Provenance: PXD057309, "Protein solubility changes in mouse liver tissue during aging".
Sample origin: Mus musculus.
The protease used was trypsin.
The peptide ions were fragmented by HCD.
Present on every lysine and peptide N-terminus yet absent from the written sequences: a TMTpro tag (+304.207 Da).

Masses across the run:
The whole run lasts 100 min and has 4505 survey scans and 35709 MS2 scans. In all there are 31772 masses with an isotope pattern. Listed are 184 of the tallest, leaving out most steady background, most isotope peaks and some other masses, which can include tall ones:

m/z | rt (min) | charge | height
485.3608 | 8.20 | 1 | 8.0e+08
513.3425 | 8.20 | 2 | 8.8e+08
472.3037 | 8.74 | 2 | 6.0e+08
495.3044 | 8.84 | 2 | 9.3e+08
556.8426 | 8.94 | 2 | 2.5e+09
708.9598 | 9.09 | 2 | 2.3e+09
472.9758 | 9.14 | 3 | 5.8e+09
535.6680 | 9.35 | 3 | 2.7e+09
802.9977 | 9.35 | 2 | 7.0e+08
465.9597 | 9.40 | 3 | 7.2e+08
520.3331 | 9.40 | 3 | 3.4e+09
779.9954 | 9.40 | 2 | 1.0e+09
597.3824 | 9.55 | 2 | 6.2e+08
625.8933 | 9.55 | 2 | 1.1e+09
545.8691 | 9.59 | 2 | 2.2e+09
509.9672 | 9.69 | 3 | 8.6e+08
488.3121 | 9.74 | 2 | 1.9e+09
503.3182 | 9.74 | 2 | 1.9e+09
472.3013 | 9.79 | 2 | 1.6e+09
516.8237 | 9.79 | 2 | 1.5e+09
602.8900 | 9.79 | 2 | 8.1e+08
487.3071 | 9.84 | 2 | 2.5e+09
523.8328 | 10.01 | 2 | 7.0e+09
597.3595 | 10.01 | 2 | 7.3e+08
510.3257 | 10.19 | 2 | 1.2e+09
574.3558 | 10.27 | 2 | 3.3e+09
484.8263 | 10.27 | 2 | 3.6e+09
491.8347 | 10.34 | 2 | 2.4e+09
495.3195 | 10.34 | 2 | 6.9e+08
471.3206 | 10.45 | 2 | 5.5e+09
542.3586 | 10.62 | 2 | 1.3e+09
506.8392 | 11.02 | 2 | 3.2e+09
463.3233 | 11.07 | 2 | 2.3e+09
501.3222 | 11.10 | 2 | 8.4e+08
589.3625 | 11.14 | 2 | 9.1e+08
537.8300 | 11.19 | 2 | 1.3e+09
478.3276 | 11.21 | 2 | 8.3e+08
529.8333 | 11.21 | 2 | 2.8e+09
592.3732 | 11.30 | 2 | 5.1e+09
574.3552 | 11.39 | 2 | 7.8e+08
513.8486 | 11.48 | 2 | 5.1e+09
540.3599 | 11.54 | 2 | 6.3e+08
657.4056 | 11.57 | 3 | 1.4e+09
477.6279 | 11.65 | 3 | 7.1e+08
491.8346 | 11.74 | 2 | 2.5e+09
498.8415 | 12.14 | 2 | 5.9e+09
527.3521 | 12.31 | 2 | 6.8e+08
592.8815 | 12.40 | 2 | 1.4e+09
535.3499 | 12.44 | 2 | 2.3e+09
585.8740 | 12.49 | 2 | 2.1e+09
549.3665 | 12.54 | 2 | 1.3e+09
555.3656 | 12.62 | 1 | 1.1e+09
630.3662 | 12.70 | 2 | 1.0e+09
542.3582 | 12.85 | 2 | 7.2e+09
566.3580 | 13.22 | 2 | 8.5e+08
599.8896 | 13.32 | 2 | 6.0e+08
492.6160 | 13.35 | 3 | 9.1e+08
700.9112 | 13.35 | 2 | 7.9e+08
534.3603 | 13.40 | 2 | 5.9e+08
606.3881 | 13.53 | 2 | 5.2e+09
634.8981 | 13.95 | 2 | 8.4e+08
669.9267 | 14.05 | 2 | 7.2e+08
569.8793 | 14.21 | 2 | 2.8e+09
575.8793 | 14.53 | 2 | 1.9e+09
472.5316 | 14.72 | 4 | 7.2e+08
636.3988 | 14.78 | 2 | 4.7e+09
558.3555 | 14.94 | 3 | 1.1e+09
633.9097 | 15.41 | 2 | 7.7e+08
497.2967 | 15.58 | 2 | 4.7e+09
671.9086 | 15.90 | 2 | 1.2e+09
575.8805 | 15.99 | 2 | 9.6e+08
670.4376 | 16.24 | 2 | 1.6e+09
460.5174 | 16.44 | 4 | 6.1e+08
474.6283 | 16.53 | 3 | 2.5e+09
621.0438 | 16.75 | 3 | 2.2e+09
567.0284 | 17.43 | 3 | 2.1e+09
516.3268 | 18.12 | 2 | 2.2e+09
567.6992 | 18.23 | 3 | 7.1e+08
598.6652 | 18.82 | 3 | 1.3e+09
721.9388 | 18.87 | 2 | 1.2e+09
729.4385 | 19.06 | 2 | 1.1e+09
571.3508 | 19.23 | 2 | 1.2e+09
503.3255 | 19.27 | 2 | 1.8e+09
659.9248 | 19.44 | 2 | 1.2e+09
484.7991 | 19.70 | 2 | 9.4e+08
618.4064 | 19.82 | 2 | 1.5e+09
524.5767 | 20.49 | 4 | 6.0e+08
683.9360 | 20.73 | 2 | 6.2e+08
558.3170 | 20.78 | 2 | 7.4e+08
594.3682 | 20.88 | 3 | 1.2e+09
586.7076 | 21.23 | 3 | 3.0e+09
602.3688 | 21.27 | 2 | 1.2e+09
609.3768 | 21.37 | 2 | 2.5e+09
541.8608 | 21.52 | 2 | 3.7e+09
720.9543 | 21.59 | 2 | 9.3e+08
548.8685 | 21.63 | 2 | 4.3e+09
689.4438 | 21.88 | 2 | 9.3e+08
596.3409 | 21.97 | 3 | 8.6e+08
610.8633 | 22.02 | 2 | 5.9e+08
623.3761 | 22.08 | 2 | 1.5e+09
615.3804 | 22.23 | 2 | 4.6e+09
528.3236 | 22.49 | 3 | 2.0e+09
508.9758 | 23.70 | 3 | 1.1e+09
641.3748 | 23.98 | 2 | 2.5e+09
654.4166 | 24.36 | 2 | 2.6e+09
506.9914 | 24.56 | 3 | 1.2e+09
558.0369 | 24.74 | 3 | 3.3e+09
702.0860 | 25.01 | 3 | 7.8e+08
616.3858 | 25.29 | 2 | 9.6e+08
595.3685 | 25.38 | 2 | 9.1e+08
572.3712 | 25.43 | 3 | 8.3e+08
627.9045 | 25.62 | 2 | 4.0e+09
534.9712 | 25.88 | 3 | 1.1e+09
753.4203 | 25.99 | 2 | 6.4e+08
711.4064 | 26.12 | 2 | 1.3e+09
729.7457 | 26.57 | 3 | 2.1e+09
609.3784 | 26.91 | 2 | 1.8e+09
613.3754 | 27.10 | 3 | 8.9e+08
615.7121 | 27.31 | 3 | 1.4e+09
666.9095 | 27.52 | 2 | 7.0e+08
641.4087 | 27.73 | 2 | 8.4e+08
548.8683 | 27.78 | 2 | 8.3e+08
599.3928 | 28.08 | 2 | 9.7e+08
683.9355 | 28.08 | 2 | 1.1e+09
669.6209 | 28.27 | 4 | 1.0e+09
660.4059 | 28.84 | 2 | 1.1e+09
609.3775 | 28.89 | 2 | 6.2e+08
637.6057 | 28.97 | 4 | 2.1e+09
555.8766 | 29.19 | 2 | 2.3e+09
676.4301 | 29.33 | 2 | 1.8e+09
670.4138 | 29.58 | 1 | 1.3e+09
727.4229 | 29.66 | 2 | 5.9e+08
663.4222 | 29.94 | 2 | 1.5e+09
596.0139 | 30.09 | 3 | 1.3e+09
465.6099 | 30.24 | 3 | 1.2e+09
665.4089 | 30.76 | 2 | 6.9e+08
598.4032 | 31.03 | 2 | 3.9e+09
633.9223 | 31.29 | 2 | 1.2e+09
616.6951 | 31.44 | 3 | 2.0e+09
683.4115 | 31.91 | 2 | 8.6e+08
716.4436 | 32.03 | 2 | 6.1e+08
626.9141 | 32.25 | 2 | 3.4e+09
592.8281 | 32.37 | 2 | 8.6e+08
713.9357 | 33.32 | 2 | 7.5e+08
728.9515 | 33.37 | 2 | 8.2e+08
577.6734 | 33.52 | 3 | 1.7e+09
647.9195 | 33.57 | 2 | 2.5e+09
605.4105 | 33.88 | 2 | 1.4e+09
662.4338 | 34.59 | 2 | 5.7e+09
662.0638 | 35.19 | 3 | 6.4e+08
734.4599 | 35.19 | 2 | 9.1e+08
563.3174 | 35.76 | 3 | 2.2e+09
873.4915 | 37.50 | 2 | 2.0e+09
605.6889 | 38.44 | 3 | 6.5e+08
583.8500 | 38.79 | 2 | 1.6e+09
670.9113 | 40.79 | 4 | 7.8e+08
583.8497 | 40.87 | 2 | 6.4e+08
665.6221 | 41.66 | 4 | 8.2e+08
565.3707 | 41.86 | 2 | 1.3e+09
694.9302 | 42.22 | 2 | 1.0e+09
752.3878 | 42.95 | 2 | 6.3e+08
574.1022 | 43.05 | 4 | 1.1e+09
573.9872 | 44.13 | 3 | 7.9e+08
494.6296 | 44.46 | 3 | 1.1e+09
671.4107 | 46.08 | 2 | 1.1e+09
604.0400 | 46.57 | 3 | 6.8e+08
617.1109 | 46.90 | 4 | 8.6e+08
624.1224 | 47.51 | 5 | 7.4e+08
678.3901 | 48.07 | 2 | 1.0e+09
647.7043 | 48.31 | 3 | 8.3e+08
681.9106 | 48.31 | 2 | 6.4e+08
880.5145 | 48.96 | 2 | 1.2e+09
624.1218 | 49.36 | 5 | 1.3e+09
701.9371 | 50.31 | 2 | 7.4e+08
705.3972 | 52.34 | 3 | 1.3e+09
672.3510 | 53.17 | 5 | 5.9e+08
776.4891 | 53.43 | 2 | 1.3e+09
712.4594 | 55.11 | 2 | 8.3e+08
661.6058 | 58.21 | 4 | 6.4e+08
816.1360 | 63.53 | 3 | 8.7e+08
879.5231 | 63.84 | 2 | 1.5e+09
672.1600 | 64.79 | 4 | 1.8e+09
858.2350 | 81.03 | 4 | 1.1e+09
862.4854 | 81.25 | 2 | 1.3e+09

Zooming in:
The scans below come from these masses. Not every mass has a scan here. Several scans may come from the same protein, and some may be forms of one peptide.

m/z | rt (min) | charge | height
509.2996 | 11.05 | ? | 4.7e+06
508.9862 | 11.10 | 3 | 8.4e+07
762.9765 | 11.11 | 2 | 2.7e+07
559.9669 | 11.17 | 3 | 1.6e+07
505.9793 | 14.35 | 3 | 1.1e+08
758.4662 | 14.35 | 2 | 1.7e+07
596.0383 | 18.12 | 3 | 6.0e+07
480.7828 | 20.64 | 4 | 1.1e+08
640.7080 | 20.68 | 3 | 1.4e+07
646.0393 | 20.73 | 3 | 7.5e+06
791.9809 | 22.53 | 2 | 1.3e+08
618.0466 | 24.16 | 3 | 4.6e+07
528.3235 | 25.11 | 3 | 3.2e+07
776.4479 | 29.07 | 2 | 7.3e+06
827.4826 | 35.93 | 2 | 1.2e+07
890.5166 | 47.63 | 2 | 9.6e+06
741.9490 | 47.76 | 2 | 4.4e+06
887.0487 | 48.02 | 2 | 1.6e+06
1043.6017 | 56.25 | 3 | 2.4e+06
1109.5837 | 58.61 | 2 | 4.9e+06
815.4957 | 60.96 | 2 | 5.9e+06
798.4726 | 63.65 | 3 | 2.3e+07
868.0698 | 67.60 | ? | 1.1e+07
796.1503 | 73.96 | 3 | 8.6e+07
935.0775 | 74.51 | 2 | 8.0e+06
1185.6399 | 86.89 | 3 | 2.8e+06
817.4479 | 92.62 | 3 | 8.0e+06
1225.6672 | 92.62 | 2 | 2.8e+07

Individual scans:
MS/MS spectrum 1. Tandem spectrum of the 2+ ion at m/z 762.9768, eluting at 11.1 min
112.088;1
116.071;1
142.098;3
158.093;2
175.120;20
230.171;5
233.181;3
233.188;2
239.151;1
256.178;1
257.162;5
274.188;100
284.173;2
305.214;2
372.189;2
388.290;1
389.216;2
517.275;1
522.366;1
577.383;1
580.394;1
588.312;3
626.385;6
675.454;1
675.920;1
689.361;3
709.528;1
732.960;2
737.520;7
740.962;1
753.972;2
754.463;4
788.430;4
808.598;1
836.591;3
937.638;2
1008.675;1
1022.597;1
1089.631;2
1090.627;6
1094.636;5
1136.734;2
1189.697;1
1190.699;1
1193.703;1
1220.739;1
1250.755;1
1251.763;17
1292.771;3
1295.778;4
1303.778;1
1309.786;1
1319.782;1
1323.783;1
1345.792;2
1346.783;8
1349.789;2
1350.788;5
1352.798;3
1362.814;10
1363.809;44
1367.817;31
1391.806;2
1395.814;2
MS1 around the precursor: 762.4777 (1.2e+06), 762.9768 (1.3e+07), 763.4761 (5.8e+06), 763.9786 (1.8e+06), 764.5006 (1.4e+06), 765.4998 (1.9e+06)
Annotation:
ion	m/z
y1 +R	175.12
y2 +V	274.19
y3 +D	389.22
y4 +Q	517.28
y5 +A	588.31
y6 +T	689.36
y7 +V	788.43
b1 +K	737.52
b2 +V	836.59
b3 +T	937.64
b4 +A	1008.68
b5 +Q	1136.73
b6 +D	1251.76
b6 2+	626.39
b7 2+ +V	675.92
y1-NH3	158.09
y2-H2O	256.18
y2-NH3	257.16
y3-NH3	372.19
a1	709.53
a2	808.60
precursor-H2O 2+	753.97
precursor-NH3 2+	754.46
immonium R-NH3	112.09
whole tag	305.21
Top candidate: KVTAQDVR
Certainty: 99%
Source protein: Moesin (Msn, P26041)

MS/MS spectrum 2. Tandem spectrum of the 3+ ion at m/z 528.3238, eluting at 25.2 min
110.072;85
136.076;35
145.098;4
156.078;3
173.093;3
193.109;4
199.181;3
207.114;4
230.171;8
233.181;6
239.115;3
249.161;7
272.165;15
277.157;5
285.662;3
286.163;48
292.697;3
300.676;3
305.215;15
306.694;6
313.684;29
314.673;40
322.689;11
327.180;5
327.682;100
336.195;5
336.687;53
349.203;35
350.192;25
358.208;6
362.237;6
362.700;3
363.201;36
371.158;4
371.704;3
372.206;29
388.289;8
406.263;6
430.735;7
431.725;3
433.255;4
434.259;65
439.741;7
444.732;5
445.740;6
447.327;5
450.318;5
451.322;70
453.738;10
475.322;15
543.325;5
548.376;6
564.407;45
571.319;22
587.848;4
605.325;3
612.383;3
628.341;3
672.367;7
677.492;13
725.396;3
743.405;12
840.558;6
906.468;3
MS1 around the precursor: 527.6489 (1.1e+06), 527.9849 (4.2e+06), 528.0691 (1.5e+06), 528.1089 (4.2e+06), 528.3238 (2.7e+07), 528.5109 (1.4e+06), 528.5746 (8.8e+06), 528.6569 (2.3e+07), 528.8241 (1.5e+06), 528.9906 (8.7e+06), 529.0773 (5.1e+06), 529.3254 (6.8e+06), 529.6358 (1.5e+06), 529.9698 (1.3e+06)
Annotation:
ion	m/z
y1 +K	451.32
y2 +I	564.41
y3 +L	677.49
y4 +Y	840.56
b1 +E	434.26
b2 +H	571.32
b2 2+	286.16
b3 +T	672.37
b3 2+	336.69
b4 +A	743.41
b4 2+	372.21
b5 +Y	906.47
b5 2+	453.74
b2-H2O 2+	277.16
b3-H2O 2+	327.68
b4-H2O	725.40
b4-H2O 2+	363.20
b5-H2O 2+	444.73
a1	406.26
a2	543.33
internal-TA-CO	145.10
internal-TA	173.09
internal-HT	239.12
immonium H	110.07
immonium Y	136.08
whole tag	305.22
Top candidate: EHTAYLIK
Certainty: 99%
Source protein: Cytochrome b-c1 complex subunit 1, mitochondrial (Uqcrc1, Q9CZ13)

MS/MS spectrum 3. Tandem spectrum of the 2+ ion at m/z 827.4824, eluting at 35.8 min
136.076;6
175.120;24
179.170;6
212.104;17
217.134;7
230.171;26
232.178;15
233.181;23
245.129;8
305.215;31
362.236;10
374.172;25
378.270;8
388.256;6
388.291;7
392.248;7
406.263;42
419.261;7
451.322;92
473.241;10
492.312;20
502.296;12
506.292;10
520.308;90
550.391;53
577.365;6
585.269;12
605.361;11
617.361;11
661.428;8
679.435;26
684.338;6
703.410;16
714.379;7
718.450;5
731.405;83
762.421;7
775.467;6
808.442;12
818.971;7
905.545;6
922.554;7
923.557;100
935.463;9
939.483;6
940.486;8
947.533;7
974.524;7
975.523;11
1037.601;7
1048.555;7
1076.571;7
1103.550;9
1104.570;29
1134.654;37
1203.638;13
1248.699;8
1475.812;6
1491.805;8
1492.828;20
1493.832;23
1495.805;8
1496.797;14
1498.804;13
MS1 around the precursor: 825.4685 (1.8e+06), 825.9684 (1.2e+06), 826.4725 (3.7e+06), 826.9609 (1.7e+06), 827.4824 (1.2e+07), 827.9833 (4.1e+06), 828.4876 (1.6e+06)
Annotation:
ion	m/z
y1 +K	451.32
y2 +V	550.39
y3 +E	679.44
y5 +PF	923.56
y6 +N	1037.60
y7 +P	1134.65
y8 +N	1248.70
b1 +T	406.26
b2 +N	520.31
b3 +P	617.36
b4 +N	731.41
b6 +PF	975.52
b7 +E	1104.57
b8 +V	1203.64
y3-H2O	661.43
y5-H2O	905.55
b2-H2O	502.30
b4-NH3	714.38
a1	378.27
a2	492.31
a4	703.41
a6	947.53
a7	1076.57
precursor-NH3 2+	818.97
internal-NP	212.10
internal-PF-CO	217.13
internal-PF	245.13
internal-PFE	374.17
internal-PFEV	473.24
internal-PNPFE	585.27
internal-PNPFEV	684.34
whole tag	305.22
Top candidate: TNPNPFEVK
Certainty: 99%
Source protein: Nucleolar protein 14 (Nop14, Q8R3N1)

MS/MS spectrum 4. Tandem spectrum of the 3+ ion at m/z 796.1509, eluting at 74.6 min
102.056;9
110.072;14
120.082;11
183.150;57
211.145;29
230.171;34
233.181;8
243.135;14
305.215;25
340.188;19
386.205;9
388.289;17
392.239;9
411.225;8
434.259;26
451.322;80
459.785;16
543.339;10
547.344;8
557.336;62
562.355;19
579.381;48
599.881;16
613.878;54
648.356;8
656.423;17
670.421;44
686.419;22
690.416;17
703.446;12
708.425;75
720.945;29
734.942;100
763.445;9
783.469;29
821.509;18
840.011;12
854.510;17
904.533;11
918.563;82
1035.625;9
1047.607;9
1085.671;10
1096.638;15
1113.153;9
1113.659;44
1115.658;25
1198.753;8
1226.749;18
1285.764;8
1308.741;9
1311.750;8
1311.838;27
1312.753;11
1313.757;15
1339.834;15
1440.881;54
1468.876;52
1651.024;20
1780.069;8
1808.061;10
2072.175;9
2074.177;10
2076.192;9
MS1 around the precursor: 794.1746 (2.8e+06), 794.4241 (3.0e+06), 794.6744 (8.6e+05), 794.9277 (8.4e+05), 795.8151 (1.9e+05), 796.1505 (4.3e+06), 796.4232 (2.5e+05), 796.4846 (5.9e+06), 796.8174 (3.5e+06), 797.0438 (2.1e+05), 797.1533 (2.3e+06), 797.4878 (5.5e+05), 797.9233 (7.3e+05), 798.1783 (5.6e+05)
Annotation:
ion	m/z
y1 +K	451.32
y2 +Q	579.38
y3 +E	708.43
y4 +I	821.51
y5 +P	918.56
y5 2+	459.79
y6 +E	1047.61
b1 +E	434.26
b2 +I	547.34
b3 +R	703.45
b7	1113.66
b7 2+	557.34
b8 +L	1226.75
b8 2+	613.88
b9 +L	1339.83
b9 2+	670.42
b10 +E	1468.88
b10 2+	734.94
b11 2+ +P	783.47
b12 2+ +I	840.01
b13 +E	1808.06
b13 2+	904.53
y2-NH3	562.36
y3-H2O	690.42
b3-NH3	686.42
b4-NH3 2+	392.24
b5-NH3	854.51
b7-NH3	1096.64
a7	1085.67
a8	1198.75
a9	1311.84
a10	1440.88
a13	1780.07
internal-PI-CO	183.15
internal-PI	211.15
internal-LE	243.14
internal-LEP	340.19
internal-PALE	411.23
immonium E	102.06
whole tag	305.22
Top candidate: EIRPALELLEPIEQK
Certainty: 99%
Source protein: Rab GDP dissociation inhibitor beta (Gdi2, Q61598)

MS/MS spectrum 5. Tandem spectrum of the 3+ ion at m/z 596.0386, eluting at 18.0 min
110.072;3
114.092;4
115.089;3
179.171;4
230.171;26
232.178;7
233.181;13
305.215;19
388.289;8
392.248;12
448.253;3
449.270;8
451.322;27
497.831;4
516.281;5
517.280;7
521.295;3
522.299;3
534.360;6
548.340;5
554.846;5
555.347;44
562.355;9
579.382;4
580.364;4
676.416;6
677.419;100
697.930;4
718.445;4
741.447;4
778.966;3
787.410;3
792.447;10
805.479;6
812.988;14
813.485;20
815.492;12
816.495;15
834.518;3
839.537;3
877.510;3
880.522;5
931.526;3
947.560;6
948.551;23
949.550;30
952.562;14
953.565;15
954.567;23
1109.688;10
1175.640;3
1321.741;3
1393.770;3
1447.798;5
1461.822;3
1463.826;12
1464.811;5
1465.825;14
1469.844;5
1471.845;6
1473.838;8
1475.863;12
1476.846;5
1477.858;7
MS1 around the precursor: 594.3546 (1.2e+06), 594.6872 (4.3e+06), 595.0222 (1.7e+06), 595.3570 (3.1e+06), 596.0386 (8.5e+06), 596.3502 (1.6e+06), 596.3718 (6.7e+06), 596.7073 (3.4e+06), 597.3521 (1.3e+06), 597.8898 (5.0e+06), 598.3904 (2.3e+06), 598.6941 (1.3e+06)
Annotation:
ion	m/z
y1 +K	451.32
y2 +E	580.36
y3 +P	677.42
y4 +D	792.45
y7 2+ +GLK	697.93
b1 +S	392.25
b2 +G	449.27
b3 +L	562.36
b4 2+ +K	497.83
b5 +D	1109.69
b5 2+	555.35
a3	534.36
internal-GLKD	718.45
whole tag	305.22
Top candidate: SGLKDPEK
Certainty: 99%
Source protein: D-beta-hydroxybutyrate dehydrogenase, mitochondrial (Bdh1, Q80XN0)

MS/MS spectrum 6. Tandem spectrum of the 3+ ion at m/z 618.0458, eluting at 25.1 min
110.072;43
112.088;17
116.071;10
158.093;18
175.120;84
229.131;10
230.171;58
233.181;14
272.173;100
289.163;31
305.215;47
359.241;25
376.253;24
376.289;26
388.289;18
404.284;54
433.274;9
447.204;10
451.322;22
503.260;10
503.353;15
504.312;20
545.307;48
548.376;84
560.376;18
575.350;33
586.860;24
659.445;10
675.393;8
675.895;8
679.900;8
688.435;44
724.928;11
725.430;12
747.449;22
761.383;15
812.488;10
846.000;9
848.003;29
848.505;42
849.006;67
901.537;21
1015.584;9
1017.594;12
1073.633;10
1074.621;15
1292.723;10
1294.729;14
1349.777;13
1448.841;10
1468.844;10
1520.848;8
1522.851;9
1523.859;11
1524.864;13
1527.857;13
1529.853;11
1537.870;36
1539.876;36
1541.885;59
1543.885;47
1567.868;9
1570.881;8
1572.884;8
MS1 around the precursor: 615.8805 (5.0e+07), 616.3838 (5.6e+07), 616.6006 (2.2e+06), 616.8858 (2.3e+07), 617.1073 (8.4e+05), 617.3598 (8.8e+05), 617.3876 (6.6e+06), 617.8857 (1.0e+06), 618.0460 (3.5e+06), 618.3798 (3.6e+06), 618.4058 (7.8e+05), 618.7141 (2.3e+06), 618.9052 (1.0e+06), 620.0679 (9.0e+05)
Annotation:
ion	m/z
y1 +R	175.12
y3 +IA	359.24
y5 +GE	545.31
y7 +SE	761.38
y10 +GVK	1349.78
y10 2+	675.39
y11 +V	1448.84
y11 2+	724.93
b1 +V	404.28
b2 +V	503.35
b3 +G	560.38
b4 +V	659.45
b9 2+	747.45
y1-NH3	158.09
y2-NH3	229.13
a1	376.29
immonium R-NH3	112.09
whole tag	305.22
y10 2+ isotope	675.90
y11 2+ isotope	725.43
Top candidate: VVGVKSEGEIAR
Certainty: 99%
Source protein: Rab GDP dissociation inhibitor beta (Gdi2, Q61598)

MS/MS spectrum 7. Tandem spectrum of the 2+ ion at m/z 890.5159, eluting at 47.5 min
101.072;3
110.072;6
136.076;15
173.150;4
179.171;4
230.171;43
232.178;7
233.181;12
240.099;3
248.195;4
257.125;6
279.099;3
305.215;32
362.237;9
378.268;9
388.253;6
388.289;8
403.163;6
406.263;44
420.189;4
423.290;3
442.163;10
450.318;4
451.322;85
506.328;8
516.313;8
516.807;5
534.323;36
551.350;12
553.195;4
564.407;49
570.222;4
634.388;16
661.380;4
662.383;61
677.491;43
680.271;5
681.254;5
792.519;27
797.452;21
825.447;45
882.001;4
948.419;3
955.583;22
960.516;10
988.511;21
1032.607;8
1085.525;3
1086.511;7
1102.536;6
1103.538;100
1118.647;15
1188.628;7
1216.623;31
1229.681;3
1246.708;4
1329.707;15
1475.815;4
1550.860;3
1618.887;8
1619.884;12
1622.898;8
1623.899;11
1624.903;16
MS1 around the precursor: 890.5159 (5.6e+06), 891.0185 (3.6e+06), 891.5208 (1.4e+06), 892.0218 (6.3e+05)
Annotation:
ion	m/z
y1 +K	451.32
y2 +L	564.41
y3 +I	677.49
y4 +D	792.52
y5 +Y	955.58
y6 +Y	1118.65
y7 +Q	1246.71
b1 +T	406.26
b2 +Q	534.32
b3 +Q	662.38
b4 +Y	825.45
b5 +Y	988.51
b6 +D	1103.54
b7 +I	1216.62
b8 +L	1329.71
y4-NH3 2+	388.25
y7-NH3	1229.68
b2-H2O	516.31
b6-H2O	1085.53
b6-NH3	1086.51
a1	378.27
a2	506.33
a3	634.39
a4	797.45
a5	960.52
a7	1188.63
precursor-NH3 2+	882.00
internal-QQ	257.13
internal-YD	279.10
internal-QQY	420.19
internal-YYD	442.16
internal-QYYD	570.22
immonium Q	101.07
immonium Y	136.08
whole tag	305.22
Top candidate: TQQYYDILK
Certainty: 99%
Source protein: Medium-chain acyl-CoA ligase ACSF2, mitochondrial (Acsf2, Q8VCW8)

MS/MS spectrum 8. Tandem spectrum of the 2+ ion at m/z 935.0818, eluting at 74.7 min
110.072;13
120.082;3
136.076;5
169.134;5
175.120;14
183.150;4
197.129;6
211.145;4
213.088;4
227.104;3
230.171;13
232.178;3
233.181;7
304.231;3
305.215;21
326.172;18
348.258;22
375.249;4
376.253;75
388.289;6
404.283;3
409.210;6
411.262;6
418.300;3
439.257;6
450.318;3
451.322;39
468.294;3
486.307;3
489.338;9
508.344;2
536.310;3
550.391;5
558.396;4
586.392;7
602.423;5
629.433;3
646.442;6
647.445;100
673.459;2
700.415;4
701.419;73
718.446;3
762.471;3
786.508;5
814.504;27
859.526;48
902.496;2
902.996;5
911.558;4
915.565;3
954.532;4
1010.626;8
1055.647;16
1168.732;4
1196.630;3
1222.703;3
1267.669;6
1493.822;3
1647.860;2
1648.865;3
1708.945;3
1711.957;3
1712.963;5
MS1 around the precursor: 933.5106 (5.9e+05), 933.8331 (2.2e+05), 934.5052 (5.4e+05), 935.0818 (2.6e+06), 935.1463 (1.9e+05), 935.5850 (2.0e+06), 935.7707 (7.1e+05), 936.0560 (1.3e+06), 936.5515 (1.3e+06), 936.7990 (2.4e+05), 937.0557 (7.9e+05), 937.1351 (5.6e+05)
Annotation:
ion	m/z
y1 +K	451.32
y2 +V	550.39
y3 +P	647.45
y4 +D	762.47
y5 +P	859.53
y7 +PV	1055.65
y8 +I	1168.73
b1 +A	376.25
b3 +PL	586.39
b4 +D	701.42
b5 +I	814.50
b6 +P	911.56
b7 +V	1010.63
b9 +PD	1222.70
y3-H2O	629.43
a1	348.26
a3	558.40
a5	786.51
internal-PV-CO	169.13
internal-PL-CO	183.15
internal-PV	197.13
internal-PL	211.15
internal-PD	213.09
internal-PLD	326.17
internal-PVPD	409.21
internal-PLDI	439.26
internal-PLDIP	536.31
whole tag	305.22
Top candidate: APLDIPVPDPVK
Certainty: 90%
Source protein: Proteasome activator complex subunit 1 (Psme1, P97371)

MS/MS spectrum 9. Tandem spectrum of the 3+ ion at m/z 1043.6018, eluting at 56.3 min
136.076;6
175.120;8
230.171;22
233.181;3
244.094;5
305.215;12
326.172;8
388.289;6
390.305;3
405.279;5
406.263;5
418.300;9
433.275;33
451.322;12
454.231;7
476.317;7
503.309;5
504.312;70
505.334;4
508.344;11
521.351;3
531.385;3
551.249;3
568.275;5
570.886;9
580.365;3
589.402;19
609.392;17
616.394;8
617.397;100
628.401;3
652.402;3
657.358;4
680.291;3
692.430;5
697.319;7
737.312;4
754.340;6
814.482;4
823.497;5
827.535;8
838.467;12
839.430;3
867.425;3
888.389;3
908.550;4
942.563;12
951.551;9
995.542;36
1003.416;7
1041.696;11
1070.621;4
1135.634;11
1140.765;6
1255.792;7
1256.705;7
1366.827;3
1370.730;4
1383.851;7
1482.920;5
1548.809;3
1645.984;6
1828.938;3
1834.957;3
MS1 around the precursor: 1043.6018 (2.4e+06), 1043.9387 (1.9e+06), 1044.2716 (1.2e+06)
Annotation:
ion	m/z
y1 +K	451.32
y2 +G	508.34
y3 +T	609.39
y4 +K	1041.70
y4 2+	521.35
y5 +V	1140.77
y5 2+	570.89
y6 +D	1255.79
y6 2+	628.40
y7 +Q	1383.85
y7 2+	692.43
y8 +V	1482.92
y9 +Y	1645.98
y9 2+	823.50
y11 2+ +GI	908.55
y17 2+	1256.71
b1 +Q	433.28
b2 +A	504.31
b3 +I	617.40
b5 +PL	827.54
b6 +D	942.56
b7 +Q	1070.62
b10 +NEG	1370.73
y7-NH3	1366.83
a1	405.28
a2	476.32
a3	589.40
internal-DQ	244.09
internal-PLD	326.17
internal-PLDQ	454.23
internal-PLDQN	568.28
internal-PLDQNE	697.32
immonium Y	136.08
whole tag	305.22
Top candidate: QAIPLDQNEGIYVQDVKTGK
Certainty: 99%
Source protein: Major vault protein (Mvp, Q9EQK5)

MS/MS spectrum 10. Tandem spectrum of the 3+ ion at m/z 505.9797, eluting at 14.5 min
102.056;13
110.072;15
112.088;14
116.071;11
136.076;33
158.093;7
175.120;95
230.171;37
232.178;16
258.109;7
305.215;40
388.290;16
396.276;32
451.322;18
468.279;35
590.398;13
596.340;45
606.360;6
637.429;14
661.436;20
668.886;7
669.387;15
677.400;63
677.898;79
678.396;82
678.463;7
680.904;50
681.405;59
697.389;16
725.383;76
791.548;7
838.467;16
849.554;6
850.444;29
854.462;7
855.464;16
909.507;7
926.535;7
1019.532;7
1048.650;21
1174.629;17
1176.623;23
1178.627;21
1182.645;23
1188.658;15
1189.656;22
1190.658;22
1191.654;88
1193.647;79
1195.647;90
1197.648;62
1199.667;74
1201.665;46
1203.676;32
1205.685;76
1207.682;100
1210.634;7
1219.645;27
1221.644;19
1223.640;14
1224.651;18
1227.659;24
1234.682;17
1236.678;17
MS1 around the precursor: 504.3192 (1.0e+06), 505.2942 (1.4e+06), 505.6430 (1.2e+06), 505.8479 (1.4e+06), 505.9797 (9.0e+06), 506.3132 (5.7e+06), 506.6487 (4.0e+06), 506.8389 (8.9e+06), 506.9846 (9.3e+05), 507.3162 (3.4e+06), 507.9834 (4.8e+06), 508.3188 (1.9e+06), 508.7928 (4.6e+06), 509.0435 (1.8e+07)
Annotation:
ion	m/z
y1 +R	175.12
y3 +AK	678.46
y4 +I	791.55
y4 2+	396.28
y6 +QE	1048.65
b1 +Y	468.28
b2 +Q	596.34
b3 +E	725.38
b4 +I	838.47
b5 +A	909.51
y1-NH3	158.09
y2-NH3	590.40
y3-NH3	661.44
a3	697.39
immonium E	102.06
immonium R-NH3	112.09
immonium Y	136.08
whole tag	305.22
Top candidate: YQEIAKR
Certainty: 99%
Source protein: NADH dehydrogenase [ubiquinone] 1 alpha subcomplex subunit 7 (Ndufa7, Q9Z1P6)

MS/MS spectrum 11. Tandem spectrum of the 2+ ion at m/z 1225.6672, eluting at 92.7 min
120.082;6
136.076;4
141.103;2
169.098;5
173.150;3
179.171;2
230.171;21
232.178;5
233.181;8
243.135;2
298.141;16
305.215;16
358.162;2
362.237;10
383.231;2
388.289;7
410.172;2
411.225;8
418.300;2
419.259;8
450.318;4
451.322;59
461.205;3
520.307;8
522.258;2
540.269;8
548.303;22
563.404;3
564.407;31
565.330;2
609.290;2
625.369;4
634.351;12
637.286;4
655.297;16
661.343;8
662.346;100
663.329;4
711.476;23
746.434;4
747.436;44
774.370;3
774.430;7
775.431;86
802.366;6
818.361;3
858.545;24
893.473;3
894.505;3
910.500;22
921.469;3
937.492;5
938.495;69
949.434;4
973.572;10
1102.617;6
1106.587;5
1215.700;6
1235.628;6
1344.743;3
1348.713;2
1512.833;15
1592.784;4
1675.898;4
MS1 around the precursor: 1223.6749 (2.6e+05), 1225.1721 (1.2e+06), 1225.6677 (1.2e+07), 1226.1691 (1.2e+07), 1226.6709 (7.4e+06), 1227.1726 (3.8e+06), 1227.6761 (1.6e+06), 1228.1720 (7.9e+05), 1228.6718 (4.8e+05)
Annotation:
ion	m/z
y1 +K	451.32
y2 +L	564.41
y3 +F	711.48
y4 +F	858.55
y5 +D	973.57
y6 +E	1102.62
y7 +L	1215.70
y8 +E	1344.74
y10 +PA	1512.83
y11 +Y	1675.90
b1 +G	362.24
b2 +G	419.26
b3 +E	548.30
b4 +N	662.35
b5 +I	775.43
b6 +Y	938.50
b8 +PA	1106.59
b9 +E	1235.63
b10 +L	1348.71
b12 +ED	1592.78
b6-NH3	921.47
a3	520.31
a4	634.35
a5	747.44
a6	910.50
internal-PA-CO	141.10
internal-PA	169.10
internal-EL	243.14
internal-PAE	298.14
internal-LED	358.16
internal-DFF	410.17
internal-PAEL	411.23
internal-YPAE	461.21
internal-PAELE	540.27
internal-PAELED	655.30
immonium F	120.08
immonium Y	136.08
whole tag	305.22
Top candidate: GGENIYPAELEDFFLK
Certainty: 99%
Source protein: Medium-chain acyl-CoA ligase ACSF2, mitochondrial (Acsf2, Q8VCW8)

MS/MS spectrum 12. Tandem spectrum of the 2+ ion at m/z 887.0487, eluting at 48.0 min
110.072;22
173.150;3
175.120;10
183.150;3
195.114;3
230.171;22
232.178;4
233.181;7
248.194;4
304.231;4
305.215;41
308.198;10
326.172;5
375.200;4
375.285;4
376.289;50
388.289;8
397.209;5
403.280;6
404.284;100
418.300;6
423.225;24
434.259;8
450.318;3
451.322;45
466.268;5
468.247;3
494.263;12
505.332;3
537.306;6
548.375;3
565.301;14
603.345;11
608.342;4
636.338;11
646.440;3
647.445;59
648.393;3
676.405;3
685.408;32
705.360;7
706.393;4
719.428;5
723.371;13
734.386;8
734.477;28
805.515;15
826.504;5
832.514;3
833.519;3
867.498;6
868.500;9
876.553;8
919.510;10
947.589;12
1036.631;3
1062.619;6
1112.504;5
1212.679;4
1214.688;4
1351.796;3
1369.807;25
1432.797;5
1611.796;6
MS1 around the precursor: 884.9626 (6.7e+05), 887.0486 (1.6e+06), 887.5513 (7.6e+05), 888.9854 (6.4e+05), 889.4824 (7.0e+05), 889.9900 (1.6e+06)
Annotation:
ion	m/z
y1 +K	451.32
y3 +PV	647.45
y4 +S	734.48
y5 +A	805.52
y6 +A	876.55
y7 +A	947.59
y8 +D	1062.62
y11 +PPI	1369.81
y11 2+	685.41
b1 +V	404.28
b5	826.50
y11-H2O	1351.80
y11-H2O 2+	676.41
a1	376.29
internal-PP	195.11
internal-PPI	308.20
internal-PID	326.17
internal-PIDA	397.21
internal-PPID	423.23
internal-PIDAA	468.25
internal-PPIDA	494.26
internal-PPIDAA	565.30
whole tag	305.22
Top candidate: VPPIDAAASPVK
Certainty: 99%
Source protein: E3 ubiquitin-protein ligase RNF213 (Rnf213, E9Q555)

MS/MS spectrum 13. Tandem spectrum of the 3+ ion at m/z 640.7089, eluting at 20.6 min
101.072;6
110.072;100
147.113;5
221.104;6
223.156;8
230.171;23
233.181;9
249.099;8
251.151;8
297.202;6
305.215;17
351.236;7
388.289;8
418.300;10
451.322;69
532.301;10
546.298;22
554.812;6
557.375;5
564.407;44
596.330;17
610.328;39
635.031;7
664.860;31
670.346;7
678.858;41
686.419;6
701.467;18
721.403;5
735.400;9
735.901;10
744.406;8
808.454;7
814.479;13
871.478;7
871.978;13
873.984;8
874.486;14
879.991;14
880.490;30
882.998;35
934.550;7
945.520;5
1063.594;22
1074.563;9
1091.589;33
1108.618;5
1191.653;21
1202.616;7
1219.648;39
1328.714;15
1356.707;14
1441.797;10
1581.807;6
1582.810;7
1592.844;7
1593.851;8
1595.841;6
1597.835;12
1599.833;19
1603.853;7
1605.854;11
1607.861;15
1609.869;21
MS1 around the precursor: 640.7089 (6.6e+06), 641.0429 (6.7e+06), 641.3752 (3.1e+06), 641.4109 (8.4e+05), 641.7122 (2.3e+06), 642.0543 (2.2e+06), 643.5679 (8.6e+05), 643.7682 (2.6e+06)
Annotation:
ion	m/z
y1 +K	451.32
y2 +L	564.41
y3 +H	701.47
y3 2+	351.24
b1 +L	418.30
b6	1091.59
b6 2+	546.30
b7 +Q	1219.65
b7 2+	610.33
b8 +H	1356.71
b8 2+	678.86
b9 2+ +L	735.40
y8-H2O 2+	664.86
b2-NH3	557.38
b3-NH3	686.42
b4-NH3	814.48
b5-NH3	945.52
b6-NH3	1074.56
b7-NH3	1202.62
b8-NH3 2+	670.35
a6	1063.59
a7	1191.65
a8	1328.71
precursor-NH3 3+	635.03
internal-HL-CO	223.16
internal-HL	251.15
immonium Q	101.07
immonium H	110.07
whole tag	305.22
b9 2+ isotope	735.90
Top candidate: LREQMEQHLK
Certainty: 99%
Source protein: Medium-chain acyl-CoA ligase ACSF2, mitochondrial (Acsf2, Q8VCW8)

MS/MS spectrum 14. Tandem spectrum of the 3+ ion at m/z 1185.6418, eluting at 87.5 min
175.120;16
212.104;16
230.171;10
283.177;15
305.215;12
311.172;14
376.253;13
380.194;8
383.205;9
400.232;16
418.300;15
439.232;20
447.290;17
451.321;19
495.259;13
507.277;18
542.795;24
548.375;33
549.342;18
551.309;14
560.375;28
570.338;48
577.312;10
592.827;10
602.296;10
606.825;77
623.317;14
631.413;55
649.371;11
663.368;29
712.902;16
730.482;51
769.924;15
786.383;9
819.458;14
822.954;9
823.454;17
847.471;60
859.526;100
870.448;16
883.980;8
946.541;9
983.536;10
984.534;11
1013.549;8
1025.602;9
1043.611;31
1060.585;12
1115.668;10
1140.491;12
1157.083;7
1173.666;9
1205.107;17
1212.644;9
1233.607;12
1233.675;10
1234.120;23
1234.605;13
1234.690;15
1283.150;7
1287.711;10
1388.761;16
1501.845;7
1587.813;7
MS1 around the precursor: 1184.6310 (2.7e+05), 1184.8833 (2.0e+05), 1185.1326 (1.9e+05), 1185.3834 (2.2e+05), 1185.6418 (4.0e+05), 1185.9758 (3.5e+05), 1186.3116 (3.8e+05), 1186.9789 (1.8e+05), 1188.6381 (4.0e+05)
Annotation:
ion	m/z
y1 +R	175.12
y7	847.47
y8 +V	946.54
y9 +N	1060.59
y10 +L	1173.67
y11 +N	1287.71
y12 +T	1388.76
y13 +L	1501.85
b1 +I	418.30
b2 +M	549.34
b6	1013.55
b6 2+	507.28
b7 2+ +A	542.80
b8 +Q	1212.64
b8 2+	606.83
b9 2+ +I	663.37
b10 2+ +V	712.90
b11 2+ +N	769.92
b12 2+ +V	819.46
b13 2+ +E	883.98
internal-NVP	311.17
whole tag	305.22
Top candidate: IMPHTEAQIVNVETGELTNLNVPGELYIR
Certainty: 99%
Source protein: Medium-chain acyl-CoA ligase ACSF2, mitochondrial (Acsf2, Q8VCW8)

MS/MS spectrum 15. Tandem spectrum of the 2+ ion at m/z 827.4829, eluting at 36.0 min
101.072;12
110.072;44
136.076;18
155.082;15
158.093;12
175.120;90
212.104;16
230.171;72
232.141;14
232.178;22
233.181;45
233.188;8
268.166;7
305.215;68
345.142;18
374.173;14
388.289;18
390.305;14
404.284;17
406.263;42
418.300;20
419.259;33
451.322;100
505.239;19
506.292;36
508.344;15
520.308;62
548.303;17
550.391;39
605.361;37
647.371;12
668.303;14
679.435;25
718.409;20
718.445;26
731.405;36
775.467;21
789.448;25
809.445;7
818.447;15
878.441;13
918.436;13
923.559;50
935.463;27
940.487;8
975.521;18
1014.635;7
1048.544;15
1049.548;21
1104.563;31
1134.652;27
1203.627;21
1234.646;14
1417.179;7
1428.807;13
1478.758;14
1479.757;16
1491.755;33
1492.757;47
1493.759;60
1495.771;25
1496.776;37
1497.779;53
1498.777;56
The same precursor as scan 3 and at about the same time. The peaks in common include that scan's b6, b7, b8, y1, y2, y3, y5 and y7.
Annotation:
ion	m/z
y1 +K	451.32
y2 +V	550.39
y3 +E	679.44
y5 +PF	923.56
y7 +PN	1134.65
b1 +T	406.26
b2 +N	520.31
b4 +PN	731.41
b6 +PF	975.52
b7 +E	1104.56
b8 +V	1203.63
internal-PFE	374.17
whole tag	305.22
Top candidate: TNPNPFEVK
Certainty: 98%
Source protein: Nucleolar protein 14 (Nop14, Q8R3N1)

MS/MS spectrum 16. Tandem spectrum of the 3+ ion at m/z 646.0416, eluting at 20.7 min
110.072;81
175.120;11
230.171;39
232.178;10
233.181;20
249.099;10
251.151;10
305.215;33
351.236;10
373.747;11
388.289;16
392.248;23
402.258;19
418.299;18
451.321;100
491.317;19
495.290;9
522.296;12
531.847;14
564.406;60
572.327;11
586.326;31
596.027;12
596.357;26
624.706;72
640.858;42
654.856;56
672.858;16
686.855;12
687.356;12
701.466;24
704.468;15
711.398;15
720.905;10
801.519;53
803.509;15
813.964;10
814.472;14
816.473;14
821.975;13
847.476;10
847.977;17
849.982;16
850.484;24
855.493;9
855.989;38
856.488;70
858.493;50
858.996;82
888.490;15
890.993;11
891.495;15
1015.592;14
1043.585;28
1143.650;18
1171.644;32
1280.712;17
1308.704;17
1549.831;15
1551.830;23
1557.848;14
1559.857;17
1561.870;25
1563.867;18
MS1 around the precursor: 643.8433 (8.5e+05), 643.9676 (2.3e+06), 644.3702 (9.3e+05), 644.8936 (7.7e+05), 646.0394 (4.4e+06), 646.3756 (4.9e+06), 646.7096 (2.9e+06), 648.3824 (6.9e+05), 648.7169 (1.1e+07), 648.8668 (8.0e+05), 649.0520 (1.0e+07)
Relative to scan 13, this peptide measures about 16.00 Da heavier. Shared peaks include that scan's b1, y1, y2, y3 and y3 2+. Moved by the same mass, divided by the ion's charge: that scan's b8 2+ to 686.86.
Annotation:
ion	m/z
y1 +K	451.32
y2 +L	564.41
y3 +H	701.47
y3 2+	351.24
b1 +L	418.30
b8 2+	686.86
y8-H2O 2+	672.86
b4-NH3	814.47
b6-CH4SO	1043.59
b7-CH4SO	1171.64
b8-CH4SO	1308.70
precursor-CH4SO 3+	624.71
immonium H	110.07
whole tag	305.22
b8 2+ isotope	687.36
Top candidate: LREQM[+15.9949]EQHLK
Certainty: 90%
Source protein: Medium-chain acyl-CoA ligase ACSF2, mitochondrial (Acsf2, Q8VCW8)

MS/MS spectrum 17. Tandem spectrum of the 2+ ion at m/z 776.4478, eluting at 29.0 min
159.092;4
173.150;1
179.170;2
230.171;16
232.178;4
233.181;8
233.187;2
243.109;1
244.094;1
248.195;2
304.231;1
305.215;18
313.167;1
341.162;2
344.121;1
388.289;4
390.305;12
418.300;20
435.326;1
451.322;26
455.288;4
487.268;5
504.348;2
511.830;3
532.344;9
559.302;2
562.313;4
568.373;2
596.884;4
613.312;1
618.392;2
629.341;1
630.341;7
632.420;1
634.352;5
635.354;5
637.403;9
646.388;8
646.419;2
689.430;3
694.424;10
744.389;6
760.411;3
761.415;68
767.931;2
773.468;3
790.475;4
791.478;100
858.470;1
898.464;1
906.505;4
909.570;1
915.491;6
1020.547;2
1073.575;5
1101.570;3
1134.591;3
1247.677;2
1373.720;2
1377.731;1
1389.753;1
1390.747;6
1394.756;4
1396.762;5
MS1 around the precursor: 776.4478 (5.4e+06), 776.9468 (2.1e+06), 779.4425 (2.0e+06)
Annotation:
ion	m/z
y1 +K	451.32
y2 +W	637.40
y3 +G	694.42
y4 +P	791.48
y5 +D	906.51
y6 +N	1020.55
y7 +N	1134.59
b1 +L	418.30
b2 +N	532.34
b3 +N	646.39
b4 +D	761.42
b5 +P	858.47
b6 +G	915.49
b7 +W	1101.57
y4-H2O	773.47
b4-NH3	744.39
b6-NH3	898.46
a1	390.31
a2	504.35
a3	618.39
a7	1073.58
precursor-NH3 2+	767.93
internal-PGW	341.16
internal-NND	344.12
immonium W	159.09
whole tag	305.22
Top candidate: LNNDPGWK
Certainty: 99%
Source protein: 5'-3' exoribonuclease 2 (Xrn2, Q9DBR1)

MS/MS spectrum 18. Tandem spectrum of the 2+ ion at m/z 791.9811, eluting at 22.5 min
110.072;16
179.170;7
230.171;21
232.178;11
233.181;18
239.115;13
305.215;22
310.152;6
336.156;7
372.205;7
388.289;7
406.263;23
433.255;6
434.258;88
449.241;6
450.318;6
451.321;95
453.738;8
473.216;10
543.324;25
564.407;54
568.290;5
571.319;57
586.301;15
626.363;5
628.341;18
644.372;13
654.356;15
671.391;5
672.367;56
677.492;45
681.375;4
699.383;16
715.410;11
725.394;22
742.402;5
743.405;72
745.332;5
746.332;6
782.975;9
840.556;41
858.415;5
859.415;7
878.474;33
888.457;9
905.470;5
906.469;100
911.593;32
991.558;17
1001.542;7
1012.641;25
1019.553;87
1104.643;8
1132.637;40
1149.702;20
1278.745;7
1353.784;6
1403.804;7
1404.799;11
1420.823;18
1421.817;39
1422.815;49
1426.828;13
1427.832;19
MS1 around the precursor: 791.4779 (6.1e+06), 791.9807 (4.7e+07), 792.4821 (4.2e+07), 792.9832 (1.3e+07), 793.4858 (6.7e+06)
Same neutral mass as scan 2, at another charge, but 3 min earlier. Shared peaks include scan 2's b4, b4 2+, b5, b5 2+, y1, y2, y3 and y4.
Annotation:
ion	m/z
y1 +K	451.32
y2 +I	564.41
y3 +L	677.49
y4 +Y	840.56
y5 +A	911.59
y6 +T	1012.64
y7 +H	1149.70
b1 +E	434.26
b2 +H	571.32
b3 +T	672.37
b4 +A	743.41
b4 2+	372.21
b5 +Y	906.47
b5 2+	453.74
b6 +L	1019.55
b7 +I	1132.64
b3-H2O	654.36
b4-H2O	725.39
b5-H2O	888.46
b6-H2O	1001.54
a1	406.26
a2	543.32
a3	644.37
a4	715.41
a5	878.47
a6	991.56
a7	1104.64
precursor-H2O 2+	782.98
internal-HT	239.12
internal-HTA	310.15
internal-TAY	336.16
internal-TAYL	449.24
internal-HTAY	473.22
immonium H	110.07
whole tag	305.22
Top candidate: EHTAYLIK
Certainty: 99%
Source protein: Cytochrome b-c1 complex subunit 1, mitochondrial (Uqcrc1, Q9CZ13)

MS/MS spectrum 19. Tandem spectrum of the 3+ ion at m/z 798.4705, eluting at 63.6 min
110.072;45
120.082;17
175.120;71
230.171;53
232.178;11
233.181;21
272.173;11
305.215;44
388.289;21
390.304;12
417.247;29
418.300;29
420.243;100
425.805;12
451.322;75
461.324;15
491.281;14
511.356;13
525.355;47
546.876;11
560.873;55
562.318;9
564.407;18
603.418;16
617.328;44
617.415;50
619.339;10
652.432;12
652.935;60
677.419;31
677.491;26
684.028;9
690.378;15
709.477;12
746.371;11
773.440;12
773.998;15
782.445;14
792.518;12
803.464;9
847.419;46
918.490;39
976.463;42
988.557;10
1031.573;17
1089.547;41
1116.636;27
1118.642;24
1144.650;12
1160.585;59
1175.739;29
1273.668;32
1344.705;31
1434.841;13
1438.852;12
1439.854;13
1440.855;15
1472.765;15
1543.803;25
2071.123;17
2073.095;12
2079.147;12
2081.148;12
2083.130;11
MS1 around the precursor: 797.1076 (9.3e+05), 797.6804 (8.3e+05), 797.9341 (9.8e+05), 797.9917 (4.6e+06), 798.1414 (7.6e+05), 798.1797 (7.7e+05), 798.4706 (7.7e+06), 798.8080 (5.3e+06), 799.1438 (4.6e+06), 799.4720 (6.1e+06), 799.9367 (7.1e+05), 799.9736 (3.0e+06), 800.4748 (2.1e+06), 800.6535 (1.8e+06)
Annotation:
ion	m/z
y1 +R	175.12
y3 +LE	417.25
y5 +AE	617.33
y6 +E	746.37
y7 +T	847.42
y8 +E	976.46
y9 +I	1089.55
y10 +A	1160.59
y11 +L	1273.67
y12 +A	1344.71
y13 +Q	1472.77
y14 +A	1543.80
y15 2+ +K	988.56
b1 +L	418.30
b2 2+ +K	425.81
b3 2+ +A	461.32
b4 2+ +Q	525.36
b5 2+ +A	560.87
b6 2+ +L	617.42
b7 2+ +A	652.94
b8 2+ +I	709.48
b9 2+ +E	774.00
a1	390.30
whole tag	305.22
Top candidate: LKAQALAIETEAELER
Certainty: 99%
Source protein: Major vault protein (Mvp, Q9EQK5)

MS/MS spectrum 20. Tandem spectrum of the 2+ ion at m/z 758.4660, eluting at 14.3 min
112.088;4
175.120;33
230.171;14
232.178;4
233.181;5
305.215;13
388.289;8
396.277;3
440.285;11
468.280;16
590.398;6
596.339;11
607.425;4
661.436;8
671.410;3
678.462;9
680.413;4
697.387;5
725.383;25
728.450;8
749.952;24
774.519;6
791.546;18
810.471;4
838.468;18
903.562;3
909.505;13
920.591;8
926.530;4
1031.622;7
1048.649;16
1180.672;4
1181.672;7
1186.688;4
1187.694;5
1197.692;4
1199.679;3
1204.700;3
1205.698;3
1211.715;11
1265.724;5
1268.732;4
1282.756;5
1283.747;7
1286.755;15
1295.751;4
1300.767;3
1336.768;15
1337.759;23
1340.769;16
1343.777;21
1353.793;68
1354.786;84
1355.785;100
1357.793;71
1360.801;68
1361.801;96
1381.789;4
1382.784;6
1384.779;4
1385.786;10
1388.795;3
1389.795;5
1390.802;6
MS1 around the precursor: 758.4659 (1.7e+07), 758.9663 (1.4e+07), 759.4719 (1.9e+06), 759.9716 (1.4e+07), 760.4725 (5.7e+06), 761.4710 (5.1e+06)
Same neutral mass as scan 10, at another charge and at about the same time. Recurring here: that scan's b3, b4, b5, y1, y3, y4, y4 2+ and y6.
Annotation:
ion	m/z
y1 +R	175.12
y2 +K	607.43
y3 +A	678.46
y4 +I	791.55
y4 2+	396.28
y5 +E	920.59
y6 +Q	1048.65
b1 +Y	468.28
b2 +Q	596.34
b3 +E	725.38
b4 +I	838.47
b5 +A	909.51
b6 2+ +K	671.41
y2-NH3	590.40
y3-NH3	661.44
y4-NH3	774.52
y5-NH3	903.56
y6-NH3	1031.62
a1	440.29
a3	697.39
a4	810.47
precursor-NH3 2+	749.95
immonium R-NH3	112.09
whole tag	305.22
Top candidate: YQEIAKR
Certainty: 99%
Source protein: NADH dehydrogenase [ubiquinone] 1 alpha subcomplex subunit 7 (Ndufa7, Q9Z1P6)

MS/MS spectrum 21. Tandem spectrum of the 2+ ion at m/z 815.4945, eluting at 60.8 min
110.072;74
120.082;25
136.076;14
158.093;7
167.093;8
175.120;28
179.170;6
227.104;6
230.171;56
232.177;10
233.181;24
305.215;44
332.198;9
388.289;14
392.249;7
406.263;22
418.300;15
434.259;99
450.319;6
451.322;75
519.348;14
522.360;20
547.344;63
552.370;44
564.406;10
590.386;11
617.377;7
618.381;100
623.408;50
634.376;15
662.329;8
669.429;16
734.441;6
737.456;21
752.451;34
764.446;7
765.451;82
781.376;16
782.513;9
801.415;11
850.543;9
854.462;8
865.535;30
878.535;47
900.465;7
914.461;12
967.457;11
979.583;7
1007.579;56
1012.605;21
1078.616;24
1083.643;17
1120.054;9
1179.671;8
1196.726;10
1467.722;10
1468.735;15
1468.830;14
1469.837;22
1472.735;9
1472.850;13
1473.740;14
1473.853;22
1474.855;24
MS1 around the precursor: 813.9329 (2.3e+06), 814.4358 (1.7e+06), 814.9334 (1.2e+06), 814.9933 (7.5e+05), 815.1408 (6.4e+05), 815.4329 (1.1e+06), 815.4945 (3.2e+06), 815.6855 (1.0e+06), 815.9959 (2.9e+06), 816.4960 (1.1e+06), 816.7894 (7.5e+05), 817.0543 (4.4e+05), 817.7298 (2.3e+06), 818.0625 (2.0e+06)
Annotation:
ion	m/z
y1 +K	451.32
y2 +T	552.37
y3 +A	623.41
y4 +E	752.45
y5 +L	865.54
y6 +F	1012.61
y7 +A	1083.64
y8 +L	1196.73
b1 +E	434.26
b2 +L	547.34
b3 +A	618.38
b4 +F	765.45
b5 +L	878.54
b6 +E	1007.58
b7 +A	1078.62
b8 +T	1179.67
y4-H2O	734.44
a1	406.26
a2	519.35
a3	590.39
a4	737.46
a5	850.54
a6	979.58
internal-LAF	332.20
immonium F	120.08
whole tag	305.22
Top candidate: ELAFLEATK
Certainty: 99%
Source protein: Ethanolamine-phosphate cytidylyltransferase (Pcyt2, Q922E4)

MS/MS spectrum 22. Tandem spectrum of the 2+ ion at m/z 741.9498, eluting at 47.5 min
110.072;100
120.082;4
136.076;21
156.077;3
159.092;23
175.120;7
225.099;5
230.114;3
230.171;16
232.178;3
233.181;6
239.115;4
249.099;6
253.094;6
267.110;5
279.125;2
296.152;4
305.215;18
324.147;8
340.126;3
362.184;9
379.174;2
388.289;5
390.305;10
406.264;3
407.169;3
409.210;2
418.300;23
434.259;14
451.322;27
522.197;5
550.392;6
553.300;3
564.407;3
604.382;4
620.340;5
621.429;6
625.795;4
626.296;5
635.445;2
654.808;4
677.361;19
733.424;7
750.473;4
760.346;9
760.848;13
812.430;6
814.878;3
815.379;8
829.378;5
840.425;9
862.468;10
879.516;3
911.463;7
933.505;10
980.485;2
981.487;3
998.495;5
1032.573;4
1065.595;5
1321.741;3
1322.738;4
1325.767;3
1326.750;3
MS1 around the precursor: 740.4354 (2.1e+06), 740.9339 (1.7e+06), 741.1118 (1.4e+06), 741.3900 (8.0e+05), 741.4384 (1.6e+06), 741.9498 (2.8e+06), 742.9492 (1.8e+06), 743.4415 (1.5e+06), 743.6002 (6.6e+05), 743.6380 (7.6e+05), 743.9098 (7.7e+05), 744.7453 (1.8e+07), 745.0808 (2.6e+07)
Annotation:
ion	m/z
y1 +K	451.32
y2 +V	550.39
y3 +A	621.43
y4 +E	750.47
y5 +E	879.52
y6 +W	1065.60
b1 +L	418.30
b2 +W	604.38
b3 +E	733.42
b4 +E	862.47
b5 +A	933.51
b6 +V	1032.57
a1	390.31
immonium W	159.09
whole tag	305.22
Top candidate: LWEEAVK
Certainty: 99%
Source protein: Vascular endothelial zinc finger 1 (Vezf1, Q9Z162)

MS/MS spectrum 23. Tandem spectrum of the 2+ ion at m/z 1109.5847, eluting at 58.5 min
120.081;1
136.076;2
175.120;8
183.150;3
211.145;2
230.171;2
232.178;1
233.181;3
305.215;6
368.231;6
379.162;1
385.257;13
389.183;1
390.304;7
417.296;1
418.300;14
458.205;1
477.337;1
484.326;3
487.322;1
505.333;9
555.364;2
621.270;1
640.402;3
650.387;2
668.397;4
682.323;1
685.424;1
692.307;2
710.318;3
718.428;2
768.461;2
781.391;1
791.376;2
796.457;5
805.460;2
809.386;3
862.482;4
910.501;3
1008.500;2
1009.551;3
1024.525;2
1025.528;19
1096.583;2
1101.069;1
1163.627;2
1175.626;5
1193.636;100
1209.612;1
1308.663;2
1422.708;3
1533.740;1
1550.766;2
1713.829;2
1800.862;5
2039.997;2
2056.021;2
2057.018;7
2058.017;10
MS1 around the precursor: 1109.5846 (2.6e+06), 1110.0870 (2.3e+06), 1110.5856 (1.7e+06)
Annotation:
ion	m/z
y1 +R	175.12
y3 +PI	385.26
y4 +V	484.33
y5 +A	555.36
y6 +Y	718.43
y7 +S	805.46
y8 +G	862.48
y9 +F	1009.55
y10 +S	1096.58
y11 +P	1193.64
y12 +D	1308.66
y13 +N	1422.71
y14 +Q	1550.77
y15 +Y	1713.83
y16 +S	1800.86
b1 +L	418.30
b2 +S	505.33
b3 +Y	668.40
b4 +Q	796.46
b5 +N	910.50
b6 +D	1025.53
b8 +PS	1209.61
y3-NH3	368.23
y11-H2O	1175.63
y14-NH3	1533.74
b2-H2O	487.32
b3-H2O	650.39
b6-NH3	1008.50
a1	390.30
a2	477.34
a3	640.40
a4	768.46
precursor-NH3 2+	1101.07
internal-PI-CO	183.15
internal-PI	211.15
internal-SYQ	379.16
internal-PSFG	389.18
immonium F	120.08
immonium Y	136.08
whole tag	305.22
Top candidate: LSYQNDPSFGSYAVPIR
Certainty: 99%
Source protein: Desmocollin-2 (Dsc2, P55292)

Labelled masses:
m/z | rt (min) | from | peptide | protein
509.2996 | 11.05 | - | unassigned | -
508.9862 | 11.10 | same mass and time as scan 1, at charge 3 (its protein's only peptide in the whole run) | KVTAQDVR | Msn (rests on one peptide)
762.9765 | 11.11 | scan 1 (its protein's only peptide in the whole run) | KVTAQDVR | Msn (rests on one peptide)
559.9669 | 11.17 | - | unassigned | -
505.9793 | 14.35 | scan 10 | YQEIAKR | Ndufa7
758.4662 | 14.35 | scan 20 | YQEIAKR | Ndufa7
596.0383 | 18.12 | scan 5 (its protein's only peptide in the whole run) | SGLKDPEK | Bdh1 (rests on one peptide)
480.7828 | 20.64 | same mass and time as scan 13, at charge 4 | LREQMEQHLK | Acsf2
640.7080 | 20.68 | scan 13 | LREQMEQHLK | Acsf2
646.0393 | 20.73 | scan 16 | LREQM[+15.9949]EQHLK | Acsf2
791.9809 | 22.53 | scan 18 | EHTAYLIK | Uqcrc1
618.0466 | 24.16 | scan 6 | VVGVKSEGEIAR | Gdi2
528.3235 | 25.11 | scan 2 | EHTAYLIK | Uqcrc1
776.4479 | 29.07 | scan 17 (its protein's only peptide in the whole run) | LNNDPGWK | Xrn2 (rests on one peptide)
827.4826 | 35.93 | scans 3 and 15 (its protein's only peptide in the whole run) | TNPNPFEVK | Nop14 (rests on one peptide)
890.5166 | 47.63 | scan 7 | TQQYYDILK | Acsf2
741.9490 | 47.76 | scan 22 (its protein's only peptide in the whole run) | LWEEAVK | Vezf1 (rests on one peptide)
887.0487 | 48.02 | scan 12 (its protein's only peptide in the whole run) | VPPIDAAASPVK | Rnf213 (rests on one peptide)
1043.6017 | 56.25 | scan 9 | QAIPLDQNEGIYVQDVKTGK | Mvp
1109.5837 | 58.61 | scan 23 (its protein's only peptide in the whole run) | LSYQNDPSFGSYAVPIR | Dsc2 (rests on one peptide)
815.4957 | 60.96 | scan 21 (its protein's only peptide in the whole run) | ELAFLEATK | Pcyt2 (rests on one peptide)
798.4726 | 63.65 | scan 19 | LKAQALAIETEAELER | Mvp
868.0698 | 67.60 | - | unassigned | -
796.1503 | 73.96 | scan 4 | EIRPALELLEPIEQK | Gdi2
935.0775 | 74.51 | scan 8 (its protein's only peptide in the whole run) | APLDIPVPDPVK | Psme1 (rests on one peptide)
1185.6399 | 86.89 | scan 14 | IMPHTEAQIVNVETGELTNLNVPGELYIR | Acsf2
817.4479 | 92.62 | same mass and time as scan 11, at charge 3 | GGENIYPAELEDFFLK | Acsf2
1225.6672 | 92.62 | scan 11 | GGENIYPAELEDFFLK | Acsf2

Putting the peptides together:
- Scans 4 and 6: 2 peptides of Rab GDP dissociation inhibitor beta (Gdi2, Q61598). These scans cover residues 265-276 and 365-379 of its 445 residues.
- Scans 7, 11, 13, 14 and 16: 4 peptides of Medium-chain acyl-CoA ligase ACSF2, mitochondrial (Acsf2, Q8VCW8). These scans cover residues 183-191, 436-464, 516-531 and 605-614 of its 615 residues.
- Scans 9 and 19: 2 peptides of Major vault protein (Mvp, Q9EQK5). These scans cover residues 378-397 and 746-761 of its 861 residues.